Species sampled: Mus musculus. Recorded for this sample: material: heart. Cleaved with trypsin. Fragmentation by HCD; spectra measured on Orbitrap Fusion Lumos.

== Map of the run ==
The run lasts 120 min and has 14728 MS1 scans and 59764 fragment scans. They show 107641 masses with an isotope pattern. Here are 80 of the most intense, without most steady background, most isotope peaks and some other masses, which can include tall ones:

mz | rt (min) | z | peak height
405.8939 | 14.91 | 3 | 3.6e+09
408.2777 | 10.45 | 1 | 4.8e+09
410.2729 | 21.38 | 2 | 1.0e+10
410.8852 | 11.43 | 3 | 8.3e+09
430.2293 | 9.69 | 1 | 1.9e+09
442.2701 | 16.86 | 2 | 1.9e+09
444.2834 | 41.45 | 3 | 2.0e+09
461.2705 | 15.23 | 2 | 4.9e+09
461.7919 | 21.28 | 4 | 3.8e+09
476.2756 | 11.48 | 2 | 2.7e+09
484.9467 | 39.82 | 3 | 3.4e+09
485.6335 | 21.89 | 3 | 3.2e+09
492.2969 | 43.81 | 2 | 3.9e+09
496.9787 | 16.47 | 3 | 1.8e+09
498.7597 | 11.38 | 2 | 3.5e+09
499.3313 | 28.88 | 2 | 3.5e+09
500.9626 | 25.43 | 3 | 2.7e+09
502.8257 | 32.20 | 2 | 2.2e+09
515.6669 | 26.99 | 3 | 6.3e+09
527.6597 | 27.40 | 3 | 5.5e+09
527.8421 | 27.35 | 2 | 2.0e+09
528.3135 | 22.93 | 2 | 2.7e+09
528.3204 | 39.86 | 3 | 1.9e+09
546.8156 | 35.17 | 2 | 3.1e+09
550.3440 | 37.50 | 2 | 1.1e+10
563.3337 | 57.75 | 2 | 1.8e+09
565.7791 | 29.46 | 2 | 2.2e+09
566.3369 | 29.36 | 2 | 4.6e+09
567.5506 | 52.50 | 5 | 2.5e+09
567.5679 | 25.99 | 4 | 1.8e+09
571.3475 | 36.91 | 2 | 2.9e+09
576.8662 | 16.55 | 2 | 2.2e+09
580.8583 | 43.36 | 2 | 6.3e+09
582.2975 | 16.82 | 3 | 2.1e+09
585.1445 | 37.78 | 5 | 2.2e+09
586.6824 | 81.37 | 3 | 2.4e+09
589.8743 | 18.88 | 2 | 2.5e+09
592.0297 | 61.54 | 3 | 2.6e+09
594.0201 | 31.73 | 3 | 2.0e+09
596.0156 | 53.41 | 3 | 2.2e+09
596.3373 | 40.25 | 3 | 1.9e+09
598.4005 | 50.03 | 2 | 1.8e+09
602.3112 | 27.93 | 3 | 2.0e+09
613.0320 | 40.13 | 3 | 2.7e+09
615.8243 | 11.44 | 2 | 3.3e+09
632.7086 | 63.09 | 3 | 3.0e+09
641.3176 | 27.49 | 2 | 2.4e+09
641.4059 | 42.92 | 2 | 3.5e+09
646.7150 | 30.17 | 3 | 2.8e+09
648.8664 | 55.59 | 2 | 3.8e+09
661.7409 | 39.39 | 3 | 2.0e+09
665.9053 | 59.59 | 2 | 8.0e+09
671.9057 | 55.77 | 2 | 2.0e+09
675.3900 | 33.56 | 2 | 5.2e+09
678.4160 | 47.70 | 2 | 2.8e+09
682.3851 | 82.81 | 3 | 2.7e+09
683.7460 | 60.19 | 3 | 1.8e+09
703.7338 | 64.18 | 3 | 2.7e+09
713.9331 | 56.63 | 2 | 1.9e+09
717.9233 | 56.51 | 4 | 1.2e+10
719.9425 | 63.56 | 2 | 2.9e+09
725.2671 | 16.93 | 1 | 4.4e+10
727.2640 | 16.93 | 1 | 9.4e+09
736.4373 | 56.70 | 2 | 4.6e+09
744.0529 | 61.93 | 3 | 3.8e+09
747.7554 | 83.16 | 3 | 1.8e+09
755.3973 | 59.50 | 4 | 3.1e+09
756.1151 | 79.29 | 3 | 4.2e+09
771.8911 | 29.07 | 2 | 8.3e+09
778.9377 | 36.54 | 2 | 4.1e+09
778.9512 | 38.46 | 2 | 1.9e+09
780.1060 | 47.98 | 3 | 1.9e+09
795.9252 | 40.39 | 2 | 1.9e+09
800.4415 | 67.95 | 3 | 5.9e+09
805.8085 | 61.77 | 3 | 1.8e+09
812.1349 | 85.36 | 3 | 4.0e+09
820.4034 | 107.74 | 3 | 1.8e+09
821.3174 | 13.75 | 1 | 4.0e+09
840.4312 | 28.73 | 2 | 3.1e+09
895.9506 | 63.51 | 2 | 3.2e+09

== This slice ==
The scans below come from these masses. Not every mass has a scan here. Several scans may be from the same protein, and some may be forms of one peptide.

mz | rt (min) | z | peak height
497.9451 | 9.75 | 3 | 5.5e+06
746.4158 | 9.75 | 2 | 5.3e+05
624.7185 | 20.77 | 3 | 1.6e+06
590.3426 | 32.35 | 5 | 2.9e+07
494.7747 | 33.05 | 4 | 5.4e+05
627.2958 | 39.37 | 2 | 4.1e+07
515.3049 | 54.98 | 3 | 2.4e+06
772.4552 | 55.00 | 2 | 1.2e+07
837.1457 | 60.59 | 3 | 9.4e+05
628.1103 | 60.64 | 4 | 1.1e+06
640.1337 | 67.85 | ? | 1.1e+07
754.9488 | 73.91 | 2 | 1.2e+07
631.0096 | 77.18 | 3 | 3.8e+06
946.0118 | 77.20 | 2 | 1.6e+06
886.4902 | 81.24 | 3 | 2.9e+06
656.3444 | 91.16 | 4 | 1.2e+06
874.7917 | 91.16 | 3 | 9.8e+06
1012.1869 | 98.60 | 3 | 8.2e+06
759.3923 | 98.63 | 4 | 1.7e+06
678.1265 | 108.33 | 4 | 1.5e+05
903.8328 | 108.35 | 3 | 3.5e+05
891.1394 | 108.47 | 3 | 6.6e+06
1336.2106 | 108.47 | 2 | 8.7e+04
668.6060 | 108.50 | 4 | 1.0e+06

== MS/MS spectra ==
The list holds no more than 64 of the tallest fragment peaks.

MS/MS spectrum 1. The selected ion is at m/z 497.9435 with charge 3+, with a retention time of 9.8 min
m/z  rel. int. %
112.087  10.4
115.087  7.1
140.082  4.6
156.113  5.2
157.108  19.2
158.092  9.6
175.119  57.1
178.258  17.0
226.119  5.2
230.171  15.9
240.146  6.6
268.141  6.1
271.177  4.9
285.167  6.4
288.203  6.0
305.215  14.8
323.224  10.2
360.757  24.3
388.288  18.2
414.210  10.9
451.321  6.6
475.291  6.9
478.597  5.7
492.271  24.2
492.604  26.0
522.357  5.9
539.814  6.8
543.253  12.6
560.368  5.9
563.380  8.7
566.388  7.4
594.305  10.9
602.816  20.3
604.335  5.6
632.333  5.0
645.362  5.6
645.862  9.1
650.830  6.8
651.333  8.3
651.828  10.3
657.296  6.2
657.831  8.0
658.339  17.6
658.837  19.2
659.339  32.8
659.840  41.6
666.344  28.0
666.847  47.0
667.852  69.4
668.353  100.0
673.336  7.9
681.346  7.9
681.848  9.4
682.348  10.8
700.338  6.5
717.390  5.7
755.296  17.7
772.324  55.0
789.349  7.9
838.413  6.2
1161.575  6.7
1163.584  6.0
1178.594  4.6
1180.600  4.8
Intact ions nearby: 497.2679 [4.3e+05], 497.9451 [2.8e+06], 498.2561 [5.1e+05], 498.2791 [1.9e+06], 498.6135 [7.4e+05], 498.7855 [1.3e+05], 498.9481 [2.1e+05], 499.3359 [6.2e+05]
Annotation: 112.087 imm(R-NH3) | 157.108 y1-H2O | 158.092 y1-NH3 | 175.119 y1 | 268.141 b2-NH3 | 271.177 y2-NH3 | 285.167 b2 | 288.203 y2 | 305.215 whole tag | 360.757 y3++ | 414.210 b3 | 475.291 y5++ | 492.271 precursor-NH3+++ | 492.604 precursor-NH3+++ isotope | 539.814 y6++ | 543.253 b4 | 594.305 b7-NH3++ | 602.816 b7++ | 604.335 y7++ | 657.296 b5 | 755.296 b6-NH3 | 772.324 b6
Possible sequences:
1. RQEENDK[+304.2071]LR: near certain, 99%

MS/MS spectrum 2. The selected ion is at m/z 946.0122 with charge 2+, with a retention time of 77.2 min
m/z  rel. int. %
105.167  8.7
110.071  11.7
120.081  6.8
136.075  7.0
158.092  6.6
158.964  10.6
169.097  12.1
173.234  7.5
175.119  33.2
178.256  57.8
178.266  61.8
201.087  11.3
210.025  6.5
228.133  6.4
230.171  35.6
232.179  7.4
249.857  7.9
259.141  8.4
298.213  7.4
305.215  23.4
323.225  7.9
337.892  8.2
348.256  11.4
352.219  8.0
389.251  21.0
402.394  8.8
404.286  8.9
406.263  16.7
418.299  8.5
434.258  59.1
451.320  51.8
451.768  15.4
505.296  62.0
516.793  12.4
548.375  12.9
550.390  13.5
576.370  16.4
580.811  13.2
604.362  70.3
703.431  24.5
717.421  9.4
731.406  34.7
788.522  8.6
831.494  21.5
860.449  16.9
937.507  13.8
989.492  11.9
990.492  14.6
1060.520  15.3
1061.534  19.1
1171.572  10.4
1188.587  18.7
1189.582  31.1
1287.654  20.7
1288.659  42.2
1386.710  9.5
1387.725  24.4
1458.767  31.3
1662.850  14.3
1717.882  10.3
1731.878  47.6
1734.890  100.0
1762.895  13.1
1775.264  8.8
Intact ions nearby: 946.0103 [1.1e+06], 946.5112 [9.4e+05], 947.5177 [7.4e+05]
Annotation: 158.092 y1-NH3 | 175.119 y1 | 259.141 y2-NH3 | 305.215 whole tag | 389.251 y3 | 406.263 a1 | 434.258 b1 | 505.296 b2 | 576.370 a3 | 604.362 b3 | 703.431 b4 | 731.406 y7 | 831.494 b5 | 860.449 y8 | 989.492 y9 | 990.492 y9 isotope | 1060.520 y10 | 1171.572 y11-NH3 | 1188.587 y11 | 1287.654 y12
Possible sequences:
1. [+304.2071]-EAVVQAEEAAAEITR: near certain, 99%

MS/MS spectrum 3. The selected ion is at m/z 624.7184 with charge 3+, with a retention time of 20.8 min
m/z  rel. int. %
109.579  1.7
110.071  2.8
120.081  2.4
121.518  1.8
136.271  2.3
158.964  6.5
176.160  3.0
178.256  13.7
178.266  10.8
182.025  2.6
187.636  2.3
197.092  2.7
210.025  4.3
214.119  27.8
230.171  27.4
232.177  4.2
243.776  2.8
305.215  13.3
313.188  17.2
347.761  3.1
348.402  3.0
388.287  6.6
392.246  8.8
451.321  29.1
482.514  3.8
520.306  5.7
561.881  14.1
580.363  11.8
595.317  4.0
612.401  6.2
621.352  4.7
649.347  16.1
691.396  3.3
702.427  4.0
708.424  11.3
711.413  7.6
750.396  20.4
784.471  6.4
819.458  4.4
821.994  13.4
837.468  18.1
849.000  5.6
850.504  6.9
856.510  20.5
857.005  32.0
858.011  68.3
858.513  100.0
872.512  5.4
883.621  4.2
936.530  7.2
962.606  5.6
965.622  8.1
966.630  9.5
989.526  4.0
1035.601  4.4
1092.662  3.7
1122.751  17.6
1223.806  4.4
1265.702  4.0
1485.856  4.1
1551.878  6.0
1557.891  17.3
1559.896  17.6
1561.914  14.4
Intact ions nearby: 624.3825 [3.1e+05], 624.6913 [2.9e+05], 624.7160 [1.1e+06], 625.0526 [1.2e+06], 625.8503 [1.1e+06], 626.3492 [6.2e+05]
Annotation: 305.215 whole tag | 392.246 b1 | 451.321 y1 | 520.306 b2 | 561.881 y5++ | 612.401 y6++ | 621.352 a3 | 649.347 b3 | 711.413 b8++ | 750.396 b4 | 883.621 y2 | 989.526 b7 | 1122.751 y5 | 1223.806 y6
Possible sequences:
1. [+304.2071]-SQETPAAK[+304.2071]K[+304.2071]: near certain, 99%

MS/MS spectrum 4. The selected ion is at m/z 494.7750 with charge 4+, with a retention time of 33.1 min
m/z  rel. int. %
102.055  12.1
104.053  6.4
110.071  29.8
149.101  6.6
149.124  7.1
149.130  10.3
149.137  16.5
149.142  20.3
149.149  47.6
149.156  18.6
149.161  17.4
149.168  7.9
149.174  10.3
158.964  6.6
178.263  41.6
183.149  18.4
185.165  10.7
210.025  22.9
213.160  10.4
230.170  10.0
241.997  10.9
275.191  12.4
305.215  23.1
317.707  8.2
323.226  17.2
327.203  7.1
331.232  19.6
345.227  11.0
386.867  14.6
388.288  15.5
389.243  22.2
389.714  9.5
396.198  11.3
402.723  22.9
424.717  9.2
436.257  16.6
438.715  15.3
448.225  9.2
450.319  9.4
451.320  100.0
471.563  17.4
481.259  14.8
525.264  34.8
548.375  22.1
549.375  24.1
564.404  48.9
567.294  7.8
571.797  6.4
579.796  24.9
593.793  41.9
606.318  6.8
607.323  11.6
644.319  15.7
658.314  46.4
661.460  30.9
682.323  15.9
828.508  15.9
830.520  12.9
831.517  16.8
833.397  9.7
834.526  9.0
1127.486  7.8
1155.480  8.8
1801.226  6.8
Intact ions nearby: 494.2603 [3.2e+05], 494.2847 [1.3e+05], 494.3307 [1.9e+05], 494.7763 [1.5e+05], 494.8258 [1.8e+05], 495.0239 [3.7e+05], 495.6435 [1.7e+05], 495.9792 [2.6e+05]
Annotation: 102.055 imm(E) | 104.053 imm(M) | 110.071 imm(H) | 305.215 whole tag | 331.232 y3++ | 396.198 b8+++ | 436.257 b1 | 448.225 b5++ | 451.320 y1 | 471.563 b10+++ | 525.264 b7++ | 564.404 y2 | 567.294 b2 | 593.793 b8++ | 658.314 b9++ | 661.460 y3 | 682.323 b3
Possible sequences:
1. [+304.2071]-MMN[+0.9840]GRPGHEPLK[+304.2071]: near certain, 99%

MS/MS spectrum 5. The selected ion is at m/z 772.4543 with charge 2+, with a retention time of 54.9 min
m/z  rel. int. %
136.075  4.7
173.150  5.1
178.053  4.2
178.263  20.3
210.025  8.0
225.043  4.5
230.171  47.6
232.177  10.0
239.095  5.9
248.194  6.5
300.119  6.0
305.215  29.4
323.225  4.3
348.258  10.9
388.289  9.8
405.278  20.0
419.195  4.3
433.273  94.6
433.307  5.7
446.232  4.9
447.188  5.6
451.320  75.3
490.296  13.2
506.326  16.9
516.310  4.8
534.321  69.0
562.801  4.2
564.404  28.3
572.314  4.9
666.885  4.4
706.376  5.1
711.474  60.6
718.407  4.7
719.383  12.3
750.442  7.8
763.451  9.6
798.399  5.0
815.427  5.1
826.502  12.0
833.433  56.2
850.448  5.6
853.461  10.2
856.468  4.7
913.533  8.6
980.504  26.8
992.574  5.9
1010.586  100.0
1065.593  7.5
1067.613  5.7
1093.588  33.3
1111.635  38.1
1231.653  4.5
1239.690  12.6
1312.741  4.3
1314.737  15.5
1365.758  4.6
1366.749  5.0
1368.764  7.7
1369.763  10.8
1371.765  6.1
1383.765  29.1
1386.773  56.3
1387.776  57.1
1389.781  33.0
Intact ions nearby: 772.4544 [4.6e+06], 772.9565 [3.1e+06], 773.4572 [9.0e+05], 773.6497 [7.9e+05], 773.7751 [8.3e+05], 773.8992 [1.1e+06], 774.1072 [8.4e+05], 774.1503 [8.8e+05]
Annotation: 300.119 internal PSD | 305.215 whole tag | 405.278 a1 | 433.273 b1 | 433.307 y1-H2O | 447.188 internal PSDF | 451.320 y1 | 506.326 a2 | 516.310 b2-H2O | 534.321 b2 | 564.404 y2 | 711.474 y3 | 718.407 b4 | 763.451 precursor-H2O++ | 815.427 b5-H2O | 826.502 y4 | 833.433 b5 | 913.533 y5 | 980.504 b6 | 992.574 y6-H2O | 1010.586 y6 | 1065.593 a7 | 1093.588 b7 | 1111.635 y7
Possible sequences:
1. [+304.2071]-QTPSDFLK[+304.2071]: near certain, 99%

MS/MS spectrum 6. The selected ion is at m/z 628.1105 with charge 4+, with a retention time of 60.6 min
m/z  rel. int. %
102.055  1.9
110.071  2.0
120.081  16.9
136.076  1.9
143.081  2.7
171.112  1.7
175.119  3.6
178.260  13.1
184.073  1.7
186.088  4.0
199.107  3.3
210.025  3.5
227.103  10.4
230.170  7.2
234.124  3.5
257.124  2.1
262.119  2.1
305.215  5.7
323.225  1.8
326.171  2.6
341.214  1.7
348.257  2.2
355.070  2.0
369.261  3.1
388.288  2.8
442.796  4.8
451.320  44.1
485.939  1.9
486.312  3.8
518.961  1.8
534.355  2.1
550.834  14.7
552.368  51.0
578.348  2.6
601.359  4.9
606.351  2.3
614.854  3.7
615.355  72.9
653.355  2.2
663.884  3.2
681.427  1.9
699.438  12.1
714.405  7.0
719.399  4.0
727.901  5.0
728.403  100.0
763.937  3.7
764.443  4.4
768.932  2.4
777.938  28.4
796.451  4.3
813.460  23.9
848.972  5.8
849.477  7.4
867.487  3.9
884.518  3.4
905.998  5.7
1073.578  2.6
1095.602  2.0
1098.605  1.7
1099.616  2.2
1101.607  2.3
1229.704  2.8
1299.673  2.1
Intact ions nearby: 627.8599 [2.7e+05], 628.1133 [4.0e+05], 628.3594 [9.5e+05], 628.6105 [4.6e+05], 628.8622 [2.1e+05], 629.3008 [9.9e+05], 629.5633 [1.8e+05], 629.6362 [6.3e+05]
Annotation: 102.055 imm(E) | 120.081 imm(F) | 143.081 internal AA | 171.112 internal VA | 186.088 internal AN | 199.107 internal EP-CO | 227.103 internal EP | 234.124 internal NF-CO | 257.124 internal AAN | 262.119 internal NF | 305.215 whole tag | 326.171 internal PEV | 341.214 y3-H2O++ | 369.261 b1++ | 442.796 b2++ | 451.320 y1 | 486.312 b3++ | 534.355 y2-H2O | 550.834 b4++ | 552.368 y2 | 606.351 b5-H2O++ | 615.355 b5++ | 663.884 b6++ | 681.427 y3-H2O | 699.438 y3 | 719.399 b7-H2O++ | 728.403 b7++ | 768.932 b8-H2O++ | 777.938 b8++ | 796.451 y4-NH3 | 813.460 b9++ | 848.972 b10++ | 849.477 b10++ isotope | 867.487 y5-NH3 | 884.518 y5 | 905.998 b11++ | 1229.704 b5
Possible sequences:
1. [+304.2071]-K[+304.2071]FSEEPEVAANFTK[+304.2071]: near certain, 99%

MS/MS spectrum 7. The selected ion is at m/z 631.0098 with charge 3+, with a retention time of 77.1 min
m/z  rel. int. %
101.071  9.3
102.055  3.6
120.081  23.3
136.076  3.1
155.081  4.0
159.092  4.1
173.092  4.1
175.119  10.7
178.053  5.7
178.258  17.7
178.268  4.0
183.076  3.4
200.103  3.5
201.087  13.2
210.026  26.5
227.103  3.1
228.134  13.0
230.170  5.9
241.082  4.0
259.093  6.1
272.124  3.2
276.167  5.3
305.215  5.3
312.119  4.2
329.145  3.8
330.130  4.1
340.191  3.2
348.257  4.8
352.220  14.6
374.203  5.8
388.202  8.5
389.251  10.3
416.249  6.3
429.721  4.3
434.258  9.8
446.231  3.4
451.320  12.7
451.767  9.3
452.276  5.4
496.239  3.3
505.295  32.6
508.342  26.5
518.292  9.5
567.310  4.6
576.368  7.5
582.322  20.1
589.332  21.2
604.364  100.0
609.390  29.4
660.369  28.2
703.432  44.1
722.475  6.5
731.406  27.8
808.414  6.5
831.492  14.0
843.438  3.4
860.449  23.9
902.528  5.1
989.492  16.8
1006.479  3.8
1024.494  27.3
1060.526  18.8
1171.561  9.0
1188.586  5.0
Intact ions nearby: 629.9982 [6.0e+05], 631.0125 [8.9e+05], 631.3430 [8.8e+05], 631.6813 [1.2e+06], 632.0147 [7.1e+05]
The same neutral mass as scan 2, in a different charge state and at about the same time. Recurring here: that scan's b5, y1, y3, y7, y8, y9, y10 and y11.
Annotation: 101.071 imm(Q) | 102.055 imm(E) | 173.092 internal AE-CO | 175.119 y1 | 183.076 internal AE-H2O | 200.103 internal QA | 201.087 internal AE | 228.134 internal VQ | 241.082 internal EE-H2O | 259.093 internal EE | 272.124 internal EAA | 276.167 y2 | 305.215 whole tag | 312.119 internal AEE-H2O | 329.145 internal QAE | 330.130 internal AEE | 389.251 y3 | 434.258 b1 | 505.295 b2 | 518.292 y4 | 576.368 a3 | 589.332 y5 | 604.364 b3 | 660.369 y6 | 703.432 b4 | 731.406 y7 | 831.492 b5 | 860.449 y8 | 902.528 b6 | 989.492 y9 | 1060.526 y10 | 1171.561 y11-NH3 | 1188.586 y11
Possible sequences:
1. [+304.2071]-EAVVQAEEAAAEITR: near certain, 99%

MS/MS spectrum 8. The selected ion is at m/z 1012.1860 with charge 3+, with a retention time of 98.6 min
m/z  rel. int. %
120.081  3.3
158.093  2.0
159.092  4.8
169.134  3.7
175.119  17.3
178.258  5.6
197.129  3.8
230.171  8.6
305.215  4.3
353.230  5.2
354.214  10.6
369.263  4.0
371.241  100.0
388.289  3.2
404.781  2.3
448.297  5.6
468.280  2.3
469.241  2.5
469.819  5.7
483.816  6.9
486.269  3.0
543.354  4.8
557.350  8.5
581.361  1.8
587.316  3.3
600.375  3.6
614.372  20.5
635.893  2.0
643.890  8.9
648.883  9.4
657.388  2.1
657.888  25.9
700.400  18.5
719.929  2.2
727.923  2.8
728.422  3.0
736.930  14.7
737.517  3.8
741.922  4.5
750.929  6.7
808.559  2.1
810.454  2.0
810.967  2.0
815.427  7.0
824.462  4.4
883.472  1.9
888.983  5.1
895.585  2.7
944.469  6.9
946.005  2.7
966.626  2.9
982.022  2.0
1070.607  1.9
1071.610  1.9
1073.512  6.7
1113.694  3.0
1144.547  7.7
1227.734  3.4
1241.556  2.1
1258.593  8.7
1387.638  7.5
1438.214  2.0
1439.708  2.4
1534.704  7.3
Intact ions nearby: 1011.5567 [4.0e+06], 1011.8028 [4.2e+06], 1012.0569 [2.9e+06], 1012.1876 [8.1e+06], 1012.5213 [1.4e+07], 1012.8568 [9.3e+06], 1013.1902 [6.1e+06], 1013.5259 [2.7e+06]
Annotation: 120.081 imm(F) | 158.093 y1-NH3 | 159.092 imm(W) | 169.134 internal PV-CO | 175.119 y1 | 197.129 internal PV | 305.215 whole tag | 353.230 y3-H2O | 354.214 y3-NH3 | 369.263 b1++ | 371.241 y3 | 404.781 b2++ | 448.297 b3++ | 469.241 y4-NH3 | 483.816 b4++ | 486.269 y4 | 557.350 b5++ | 587.316 y5 | 614.372 b6++ | 648.883 b7-H2O++ | 657.888 b7++ | 700.400 y6 | 737.517 b1 | 741.922 b8-H2O++ | 750.929 b8++ | 808.559 b2 | 815.427 y7 | 824.462 b9++ | 888.983 b10++ | 895.585 b3 | 944.469 y8 | 946.005 b11++ | 966.626 b4 | 1073.512 y9 | 1113.694 b5 | 1144.547 y10 | 1227.734 b6 | 1241.556 y11-NH3 | 1258.593 y11 | 1387.638 y12 | 1534.704 y13
Possible sequences:
1. [+304.2071]-K[+304.2071]ASAFNSWFENAEEDLTDPVR: near certain, 99%

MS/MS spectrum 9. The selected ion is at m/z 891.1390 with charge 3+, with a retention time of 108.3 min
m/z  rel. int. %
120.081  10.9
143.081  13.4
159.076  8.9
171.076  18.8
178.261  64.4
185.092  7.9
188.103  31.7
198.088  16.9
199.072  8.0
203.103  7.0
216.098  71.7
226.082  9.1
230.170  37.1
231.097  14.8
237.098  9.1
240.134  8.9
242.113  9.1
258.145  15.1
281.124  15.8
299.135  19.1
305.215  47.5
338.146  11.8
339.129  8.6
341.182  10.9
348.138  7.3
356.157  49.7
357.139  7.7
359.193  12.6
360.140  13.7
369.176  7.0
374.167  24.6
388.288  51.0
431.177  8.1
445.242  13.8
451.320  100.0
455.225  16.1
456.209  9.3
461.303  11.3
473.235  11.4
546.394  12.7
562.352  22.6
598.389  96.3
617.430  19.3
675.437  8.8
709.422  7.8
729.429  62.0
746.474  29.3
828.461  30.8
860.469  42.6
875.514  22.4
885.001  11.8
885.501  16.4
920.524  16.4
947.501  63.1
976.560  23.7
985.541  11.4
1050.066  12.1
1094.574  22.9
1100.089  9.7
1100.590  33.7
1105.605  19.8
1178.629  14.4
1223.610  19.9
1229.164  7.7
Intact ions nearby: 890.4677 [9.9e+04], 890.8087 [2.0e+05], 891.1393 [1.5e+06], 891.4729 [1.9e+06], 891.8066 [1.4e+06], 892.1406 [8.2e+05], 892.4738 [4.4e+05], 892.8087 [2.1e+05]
Annotation: 120.081 imm(F) | 159.076 internal TG | 185.092 internal TT-H2O | 188.103 a2 | 198.088 b2-H2O | 199.072 b2-NH3 | 203.103 internal TT | 216.098 b2 | 231.097 internal TE | 240.134 internal TGV-H2O | 258.145 internal TGV | 299.135 b3-H2O | 305.215 whole tag | 356.157 b4-H2O | 357.139 b4-NH3 | 359.193 internal TTGV | 360.140 internal TEE | 374.167 b4 | 431.177 internal TEEA | 445.242 a5 | 451.320 y1 | 455.225 b5-H2O | 456.209 b5-NH3 | 473.235 b5 | 546.394 internal LK[+304.2071] | 562.352 internal K[+304.2071]E | 598.389 y2 | 617.430 internal ALK[+304.2071] | 675.437 internal LK[+304.2071]E | 709.422 internal K[+304.2071]EF | 729.429 y3 | 746.474 internal EALK[+304.2071] | 828.461 y8++ | 860.469 y4 | 885.001 y9++ | 885.501 y9++ isotope | 920.524 y10++ | 947.501 y5 | 1094.574 y6 | 1100.089 y13++ | 1223.610 y7
Possible sequences:
1. NTTGVTEEALK[+304.2071]EFSMMFK[+304.2071]: near certain, 99%

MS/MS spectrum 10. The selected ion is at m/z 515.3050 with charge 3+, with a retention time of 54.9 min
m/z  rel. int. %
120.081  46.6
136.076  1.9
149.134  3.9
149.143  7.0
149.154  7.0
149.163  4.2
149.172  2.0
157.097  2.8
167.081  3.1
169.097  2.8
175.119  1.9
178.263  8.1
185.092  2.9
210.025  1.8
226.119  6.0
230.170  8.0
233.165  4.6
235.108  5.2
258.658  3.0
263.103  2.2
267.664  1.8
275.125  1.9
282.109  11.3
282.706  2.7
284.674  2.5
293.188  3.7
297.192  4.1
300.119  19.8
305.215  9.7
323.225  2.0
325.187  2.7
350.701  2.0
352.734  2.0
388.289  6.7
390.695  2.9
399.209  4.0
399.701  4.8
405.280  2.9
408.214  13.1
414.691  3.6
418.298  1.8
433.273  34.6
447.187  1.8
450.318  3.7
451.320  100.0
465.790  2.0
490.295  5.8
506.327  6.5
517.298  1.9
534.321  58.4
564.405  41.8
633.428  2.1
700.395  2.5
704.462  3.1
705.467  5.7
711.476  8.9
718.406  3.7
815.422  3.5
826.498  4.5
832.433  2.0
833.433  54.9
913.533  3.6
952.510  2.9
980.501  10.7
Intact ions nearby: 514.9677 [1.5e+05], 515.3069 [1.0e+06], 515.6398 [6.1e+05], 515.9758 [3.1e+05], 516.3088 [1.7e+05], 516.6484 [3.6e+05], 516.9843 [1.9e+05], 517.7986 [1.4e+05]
The same neutral mass as scan 5, in a different charge state and at about the same time. Recurring here: scan 5's b4, b5, b6, y1, y2, y3, y4 and y5.
Annotation: 120.081 imm(F) | 157.097 internal PS-CO | 167.081 internal PS-H2O | 185.092 internal PS | 235.108 internal DF-CO | 263.103 internal DF | 282.109 internal PSD-H2O | 282.706 y2++ | 300.119 internal PSD | 305.215 whole tag | 405.280 a1 | 433.273 b1 | 447.187 internal PSDF | 451.320 y1 | 506.327 a2 | 517.298 b2-NH3 | 534.321 b2 | 564.405 y2 | 700.395 b4-H2O | 711.476 y3 | 718.406 b4 | 815.422 b5-H2O | 826.498 y4 | 833.433 b5 | 913.533 y5 | 952.510 a6 | 980.501 b6
Possible sequences:
1. [+304.2071]-QTPSDFLK[+304.2071]: near certain, 99%

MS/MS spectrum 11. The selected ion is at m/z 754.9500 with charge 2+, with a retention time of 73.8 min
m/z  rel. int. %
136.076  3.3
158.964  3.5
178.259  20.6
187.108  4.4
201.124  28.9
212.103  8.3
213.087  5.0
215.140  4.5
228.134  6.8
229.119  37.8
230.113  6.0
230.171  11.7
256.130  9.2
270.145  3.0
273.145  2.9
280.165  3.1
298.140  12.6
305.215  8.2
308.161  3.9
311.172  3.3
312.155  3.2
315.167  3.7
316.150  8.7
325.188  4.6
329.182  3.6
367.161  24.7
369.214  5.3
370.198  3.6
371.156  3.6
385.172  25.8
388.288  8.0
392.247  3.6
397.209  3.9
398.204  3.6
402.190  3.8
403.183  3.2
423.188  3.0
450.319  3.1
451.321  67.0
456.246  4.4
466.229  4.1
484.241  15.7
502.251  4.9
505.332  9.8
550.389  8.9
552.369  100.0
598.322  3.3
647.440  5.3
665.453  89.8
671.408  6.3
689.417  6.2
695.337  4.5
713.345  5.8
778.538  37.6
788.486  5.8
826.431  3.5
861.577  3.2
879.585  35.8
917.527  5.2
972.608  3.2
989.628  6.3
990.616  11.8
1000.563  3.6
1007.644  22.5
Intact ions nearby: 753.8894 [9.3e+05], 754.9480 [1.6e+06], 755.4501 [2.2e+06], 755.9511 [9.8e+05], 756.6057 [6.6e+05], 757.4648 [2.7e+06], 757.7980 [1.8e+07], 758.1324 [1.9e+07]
Annotation: 187.108 internal SV | 201.124 a2 | 212.103 internal QT-H2O | 215.140 internal TL | 228.134 internal VQ | 229.119 b2 | 230.113 internal QT | 298.140 b3-H2O | 305.215 whole tag | 311.172 internal VQT-H2O | 315.167 internal SVQ | 316.150 b3 | 329.182 internal VQT | 385.172 b4-H2O | 403.183 b4 | 451.321 y1 | 484.241 b5-H2O | 502.251 b5 | 552.369 y2 | 647.440 y3-H2O | 665.453 y3 | 713.345 b7-H2O | 778.538 y4 | 826.431 b8-H2O | 861.577 y5-H2O | 879.585 y5 | 989.628 y6-H2O | 990.616 y6-NH3 | 1007.644 y6
Possible sequences:
1. DLSSVQTLLTK[+304.2071]: near certain, 99%

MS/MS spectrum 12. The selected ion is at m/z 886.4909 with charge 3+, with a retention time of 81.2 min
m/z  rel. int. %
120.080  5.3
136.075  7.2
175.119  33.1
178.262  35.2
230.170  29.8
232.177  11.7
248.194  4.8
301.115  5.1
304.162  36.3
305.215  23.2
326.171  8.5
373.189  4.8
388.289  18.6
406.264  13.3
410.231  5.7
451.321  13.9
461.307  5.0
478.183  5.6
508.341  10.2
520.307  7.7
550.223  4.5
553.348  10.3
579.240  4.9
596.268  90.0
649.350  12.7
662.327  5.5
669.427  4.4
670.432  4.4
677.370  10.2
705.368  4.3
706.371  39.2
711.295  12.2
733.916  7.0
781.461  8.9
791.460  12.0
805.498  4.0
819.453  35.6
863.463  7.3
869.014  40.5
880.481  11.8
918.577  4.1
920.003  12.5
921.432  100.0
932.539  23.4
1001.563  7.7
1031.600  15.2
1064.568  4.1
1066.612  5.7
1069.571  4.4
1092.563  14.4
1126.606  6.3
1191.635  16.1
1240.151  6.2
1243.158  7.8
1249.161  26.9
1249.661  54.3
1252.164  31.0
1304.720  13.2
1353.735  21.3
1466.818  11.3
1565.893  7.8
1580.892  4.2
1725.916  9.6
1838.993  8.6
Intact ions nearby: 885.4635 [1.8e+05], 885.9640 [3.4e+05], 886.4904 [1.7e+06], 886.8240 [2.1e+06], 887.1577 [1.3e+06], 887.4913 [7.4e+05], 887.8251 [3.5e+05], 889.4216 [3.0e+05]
Annotation: 136.075 imm(Y) | 175.119 y1 | 301.115 internal NEG | 304.162 y2 | 305.215 whole tag | 326.171 internal PLD | 373.189 internal LC[+57.0215]V | 406.264 b1 | 520.307 b2 | 579.240 y4-NH3 | 596.268 y4 | 649.350 b3 | 677.370 y8++ | 706.371 b4 | 711.295 y5 | 733.916 y9++ | 791.460 a5 | 805.498 internal C[+57.0215]VIK[+304.2071] | 819.453 b5 | 863.463 y11++ | 869.014 b10++ | 880.481 precursor-H2O+++ | 920.003 y12++ | 921.432 y7 | 932.539 b6 | 1031.600 b13++ | 1064.568 a7 | 1069.571 y15++ | 1092.563 b7 | 1126.606 y16++ | 1191.635 b8 | 1304.720 b9 | 1353.735 y8 | 1466.818 y9 | 1565.893 y10 | 1725.916 y11 | 1838.993 y12
Possible sequences:
1. [+304.2071]-TNEGILC[+57.0215]VIK[+304.2071]PLDYEER: near certain, 99%

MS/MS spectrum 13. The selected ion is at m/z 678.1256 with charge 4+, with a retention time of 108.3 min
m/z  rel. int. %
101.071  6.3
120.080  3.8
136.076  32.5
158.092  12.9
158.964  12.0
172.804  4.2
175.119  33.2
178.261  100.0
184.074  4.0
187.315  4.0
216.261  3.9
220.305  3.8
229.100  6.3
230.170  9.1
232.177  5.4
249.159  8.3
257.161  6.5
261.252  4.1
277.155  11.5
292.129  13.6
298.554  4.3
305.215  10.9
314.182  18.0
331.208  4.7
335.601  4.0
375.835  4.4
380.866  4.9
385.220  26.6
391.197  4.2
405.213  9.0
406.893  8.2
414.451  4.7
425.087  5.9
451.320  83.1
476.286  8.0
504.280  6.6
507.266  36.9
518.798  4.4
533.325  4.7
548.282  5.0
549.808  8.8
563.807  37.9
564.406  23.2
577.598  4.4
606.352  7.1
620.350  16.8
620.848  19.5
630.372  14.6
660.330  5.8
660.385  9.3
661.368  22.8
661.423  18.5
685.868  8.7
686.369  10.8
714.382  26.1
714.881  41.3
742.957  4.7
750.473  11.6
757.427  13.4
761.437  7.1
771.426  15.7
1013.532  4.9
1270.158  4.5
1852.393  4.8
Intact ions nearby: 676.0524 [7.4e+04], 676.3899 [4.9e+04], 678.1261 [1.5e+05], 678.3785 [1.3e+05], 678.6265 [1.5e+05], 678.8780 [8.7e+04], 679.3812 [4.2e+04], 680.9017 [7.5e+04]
Annotation: 101.071 imm(Q) | 136.076 imm(Y) | 305.215 whole tag | 405.213 internal IYQ | 451.320 y1 | 507.266 b6++ | 533.325 b2 | 563.807 b7++ | 564.406 y2 | 620.350 b8++ | 620.848 b8++ isotope | 661.423 y3-H2O | 685.868 b9++ | 686.369 b9++ isotope | 714.382 b10++ | 714.881 b10++ isotope | 750.473 y4 | 761.437 b4 | 1013.532 b6
Possible sequences:
1. [+304.2071]-IDLDHDLIMGIYQGAADLK[+304.2071]: near certain, 99%

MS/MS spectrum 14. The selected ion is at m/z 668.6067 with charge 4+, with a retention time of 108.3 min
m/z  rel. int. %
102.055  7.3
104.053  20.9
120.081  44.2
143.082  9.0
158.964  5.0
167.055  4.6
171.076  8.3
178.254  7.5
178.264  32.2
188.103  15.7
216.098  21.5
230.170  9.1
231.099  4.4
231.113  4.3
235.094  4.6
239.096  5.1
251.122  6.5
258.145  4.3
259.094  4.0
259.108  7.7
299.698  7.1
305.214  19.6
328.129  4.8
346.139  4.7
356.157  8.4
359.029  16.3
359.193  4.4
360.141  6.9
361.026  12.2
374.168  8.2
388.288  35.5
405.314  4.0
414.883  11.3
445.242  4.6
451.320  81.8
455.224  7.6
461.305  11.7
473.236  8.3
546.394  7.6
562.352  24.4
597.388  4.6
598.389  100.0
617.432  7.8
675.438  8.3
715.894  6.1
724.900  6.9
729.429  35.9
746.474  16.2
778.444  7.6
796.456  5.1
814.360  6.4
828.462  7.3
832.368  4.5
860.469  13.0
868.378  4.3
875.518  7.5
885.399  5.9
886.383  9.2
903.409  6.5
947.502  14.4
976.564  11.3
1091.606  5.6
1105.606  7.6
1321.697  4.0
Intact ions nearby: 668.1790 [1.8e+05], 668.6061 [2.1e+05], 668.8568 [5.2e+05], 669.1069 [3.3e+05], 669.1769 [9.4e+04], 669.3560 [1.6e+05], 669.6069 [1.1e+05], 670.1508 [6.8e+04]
Same neutral mass as scan 9, in a different charge state and at about the same time. Shared peaks include scan 9's b4, b5, y1, y2, y3, y4, y5 and y8++.
Annotation: 102.055 imm(E) | 104.053 imm(M) | 120.081 imm(F) | 188.103 a2 | 216.098 b2 | 231.099 internal TE | 258.145 internal TGV | 259.094 internal EE | 299.698 y2++ | 305.214 whole tag | 356.157 b4-H2O | 359.193 internal TTGV | 360.141 internal TEE | 374.168 b4 | 445.242 a5 | 451.320 y1 | 455.224 b5-H2O | 473.236 b5 | 546.394 internal LK[+304.2071] | 562.352 internal K[+304.2071]E | 598.389 y2 | 617.432 internal ALK[+304.2071] | 675.438 internal LK[+304.2071]E | 715.894 b11-H2O++ | 724.900 b11++ | 729.429 y3 | 746.474 internal EALK[+304.2071] | 796.456 internal K[+304.2071]EFS | 814.360 b8-H2O | 828.462 y8++ | 832.368 b8 | 860.469 y4 | 885.399 b9-H2O | 886.383 b9-NH3 | 903.409 b9 | 947.502 y5
Possible sequences:
1. NTTGVTEEALK[+304.2071]EFSMMFK[+304.2071]: near certain, 99%

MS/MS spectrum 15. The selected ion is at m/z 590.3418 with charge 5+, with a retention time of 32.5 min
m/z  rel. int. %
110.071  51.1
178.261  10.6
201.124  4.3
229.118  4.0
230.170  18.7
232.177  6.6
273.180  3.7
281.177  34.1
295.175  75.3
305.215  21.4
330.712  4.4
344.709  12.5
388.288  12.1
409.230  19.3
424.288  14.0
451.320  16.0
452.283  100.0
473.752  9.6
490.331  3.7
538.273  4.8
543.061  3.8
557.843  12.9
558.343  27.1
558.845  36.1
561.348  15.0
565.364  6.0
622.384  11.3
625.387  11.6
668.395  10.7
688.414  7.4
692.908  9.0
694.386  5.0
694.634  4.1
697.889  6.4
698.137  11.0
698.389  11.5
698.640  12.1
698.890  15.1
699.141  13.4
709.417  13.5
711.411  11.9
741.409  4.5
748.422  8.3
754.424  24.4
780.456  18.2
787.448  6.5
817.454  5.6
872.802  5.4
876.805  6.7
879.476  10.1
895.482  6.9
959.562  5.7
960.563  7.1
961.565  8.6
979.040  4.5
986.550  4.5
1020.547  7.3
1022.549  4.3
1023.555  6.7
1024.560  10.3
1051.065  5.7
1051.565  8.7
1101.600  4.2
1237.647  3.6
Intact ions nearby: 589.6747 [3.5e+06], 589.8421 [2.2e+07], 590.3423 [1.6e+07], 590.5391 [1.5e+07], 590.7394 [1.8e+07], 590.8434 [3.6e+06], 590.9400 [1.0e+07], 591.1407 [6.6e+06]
Annotation: none made
Possible sequences: no confident match

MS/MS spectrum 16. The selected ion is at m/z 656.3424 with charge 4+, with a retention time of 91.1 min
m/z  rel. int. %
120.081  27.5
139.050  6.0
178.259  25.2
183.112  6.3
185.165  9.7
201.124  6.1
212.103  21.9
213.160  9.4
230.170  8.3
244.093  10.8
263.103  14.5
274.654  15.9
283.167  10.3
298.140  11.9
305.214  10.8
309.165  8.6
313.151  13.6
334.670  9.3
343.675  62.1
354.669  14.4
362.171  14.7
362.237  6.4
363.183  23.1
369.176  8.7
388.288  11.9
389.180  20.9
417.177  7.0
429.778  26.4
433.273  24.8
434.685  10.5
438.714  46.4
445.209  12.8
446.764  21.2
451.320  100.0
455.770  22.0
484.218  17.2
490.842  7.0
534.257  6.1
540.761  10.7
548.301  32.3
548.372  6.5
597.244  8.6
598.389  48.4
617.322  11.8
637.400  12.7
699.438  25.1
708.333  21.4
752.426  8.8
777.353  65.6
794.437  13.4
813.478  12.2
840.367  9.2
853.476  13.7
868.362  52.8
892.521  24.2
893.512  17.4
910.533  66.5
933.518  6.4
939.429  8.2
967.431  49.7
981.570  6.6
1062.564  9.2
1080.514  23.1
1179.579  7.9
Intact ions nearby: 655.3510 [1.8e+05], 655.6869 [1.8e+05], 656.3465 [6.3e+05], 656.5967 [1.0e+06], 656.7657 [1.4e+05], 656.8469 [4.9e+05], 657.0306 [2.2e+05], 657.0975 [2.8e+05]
Annotation: 120.081 imm(F) | 183.112 internal VT-H2O | 185.165 internal VL-CO | 201.124 internal VT | 212.103 internal PN | 213.160 internal VL | 263.103 internal FD | 305.214 whole tag | 313.151 internal PNT | 362.171 internal VFD | 362.237 b1 | 433.273 b2 | 446.764 y5-H2O++ | 451.320 y1 | 455.770 y5++ | 548.301 b3 | 598.389 y2 | 699.438 y3 | 708.333 b4 | 813.478 y4 | 840.367 a5 | 868.362 b5 | 892.521 y5-H2O | 893.512 y5-NH3 | 910.533 y5 | 967.431 b6 | 981.570 y6 | 1080.514 b7 | 1179.579 b8
Possible sequences:
1. [+304.2071]-GADC[+57.0215]C[+57.0215]VLVFDVTAPNTFK[+304.2071]: near certain, 99%

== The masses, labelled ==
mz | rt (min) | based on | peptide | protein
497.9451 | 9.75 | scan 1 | RQEENDK[+304.2071]LR | Sptan1
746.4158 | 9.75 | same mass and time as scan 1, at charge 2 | RQEENDK[+304.2071]LR | Sptan1
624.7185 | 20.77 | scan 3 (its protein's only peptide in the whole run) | [+304.2071]-SQETPAAK[+304.2071]K[+304.2071] | Snrpa (rests on one peptide)
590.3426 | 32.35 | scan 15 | unlabelled | -
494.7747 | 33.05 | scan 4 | [+304.2071]-MMN[+0.9840]GRPGHEPLK[+304.2071] | Ndufc2
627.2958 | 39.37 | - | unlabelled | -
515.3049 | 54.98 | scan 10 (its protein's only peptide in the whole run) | [+304.2071]-QTPSDFLK[+304.2071] | Lsm6 (rests on one peptide)
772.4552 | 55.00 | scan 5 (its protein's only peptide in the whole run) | [+304.2071]-QTPSDFLK[+304.2071] | Lsm6 (rests on one peptide)
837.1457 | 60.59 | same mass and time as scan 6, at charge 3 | [+304.2071]-K[+304.2071]FSEEPEVAANFTK[+304.2071] | Nop56
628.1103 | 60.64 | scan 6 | [+304.2071]-K[+304.2071]FSEEPEVAANFTK[+304.2071] | Nop56
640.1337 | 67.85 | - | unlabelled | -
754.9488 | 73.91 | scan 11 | DLSSVQTLLTK[+304.2071] | Sptan1
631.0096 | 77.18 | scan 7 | [+304.2071]-EAVVQAEEAAAEITR | Nop56
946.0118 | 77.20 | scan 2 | [+304.2071]-EAVVQAEEAAAEITR | Nop56
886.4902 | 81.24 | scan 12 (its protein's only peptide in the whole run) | [+304.2071]-TNEGILC[+57.0215]VIK[+304.2071]PLDYEER | Dsc2 (rests on one peptide)
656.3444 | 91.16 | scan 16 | [+304.2071]-GADC[+57.0215]C[+57.0215]VLVFDVTAPNTFK[+304.2071] | Rab7a
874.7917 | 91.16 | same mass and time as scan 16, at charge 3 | [+304.2071]-GADC[+57.0215]C[+57.0215]VLVFDVTAPNTFK[+304.2071] | Rab7a
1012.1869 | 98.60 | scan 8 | [+304.2071]-K[+304.2071]ASAFNSWFENAEEDLTDPVR | Sptan1
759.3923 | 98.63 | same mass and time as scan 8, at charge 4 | [+304.2071]-K[+304.2071]ASAFNSWFENAEEDLTDPVR | Sptan1
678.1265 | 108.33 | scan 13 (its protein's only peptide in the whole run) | [+304.2071]-IDLDHDLIMGIYQGAADLK[+304.2071] | Trim25 (rests on one peptide)
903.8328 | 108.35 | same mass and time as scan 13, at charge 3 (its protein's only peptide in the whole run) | [+304.2071]-IDLDHDLIMGIYQGAADLK[+304.2071] | Trim25 (rests on one peptide)
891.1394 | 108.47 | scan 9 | NTTGVTEEALK[+304.2071]EFSMMFK[+304.2071] | Sptan1
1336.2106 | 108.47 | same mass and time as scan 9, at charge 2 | NTTGVTEEALK[+304.2071]EFSMMFK[+304.2071] | Sptan1
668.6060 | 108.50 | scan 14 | NTTGVTEEALK[+304.2071]EFSMMFK[+304.2071] | Sptan1

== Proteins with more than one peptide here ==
- Scans 1, 8, 9, 11 and 14: 4 peptides of Spectrin alpha chain, non-erythrocytic 1 (Sptan1, P16546). These scans cover residues 2007-2017, 2099-2119, 2199-2207 and 2316-2333 of its 2472 residues.
- Scans 2, 6 and 7: 2 peptides of Nucleolar protein 56 (Nop56, Q9D6Z1). These scans cover residues 423-437 and 552-565 of its 580 residues.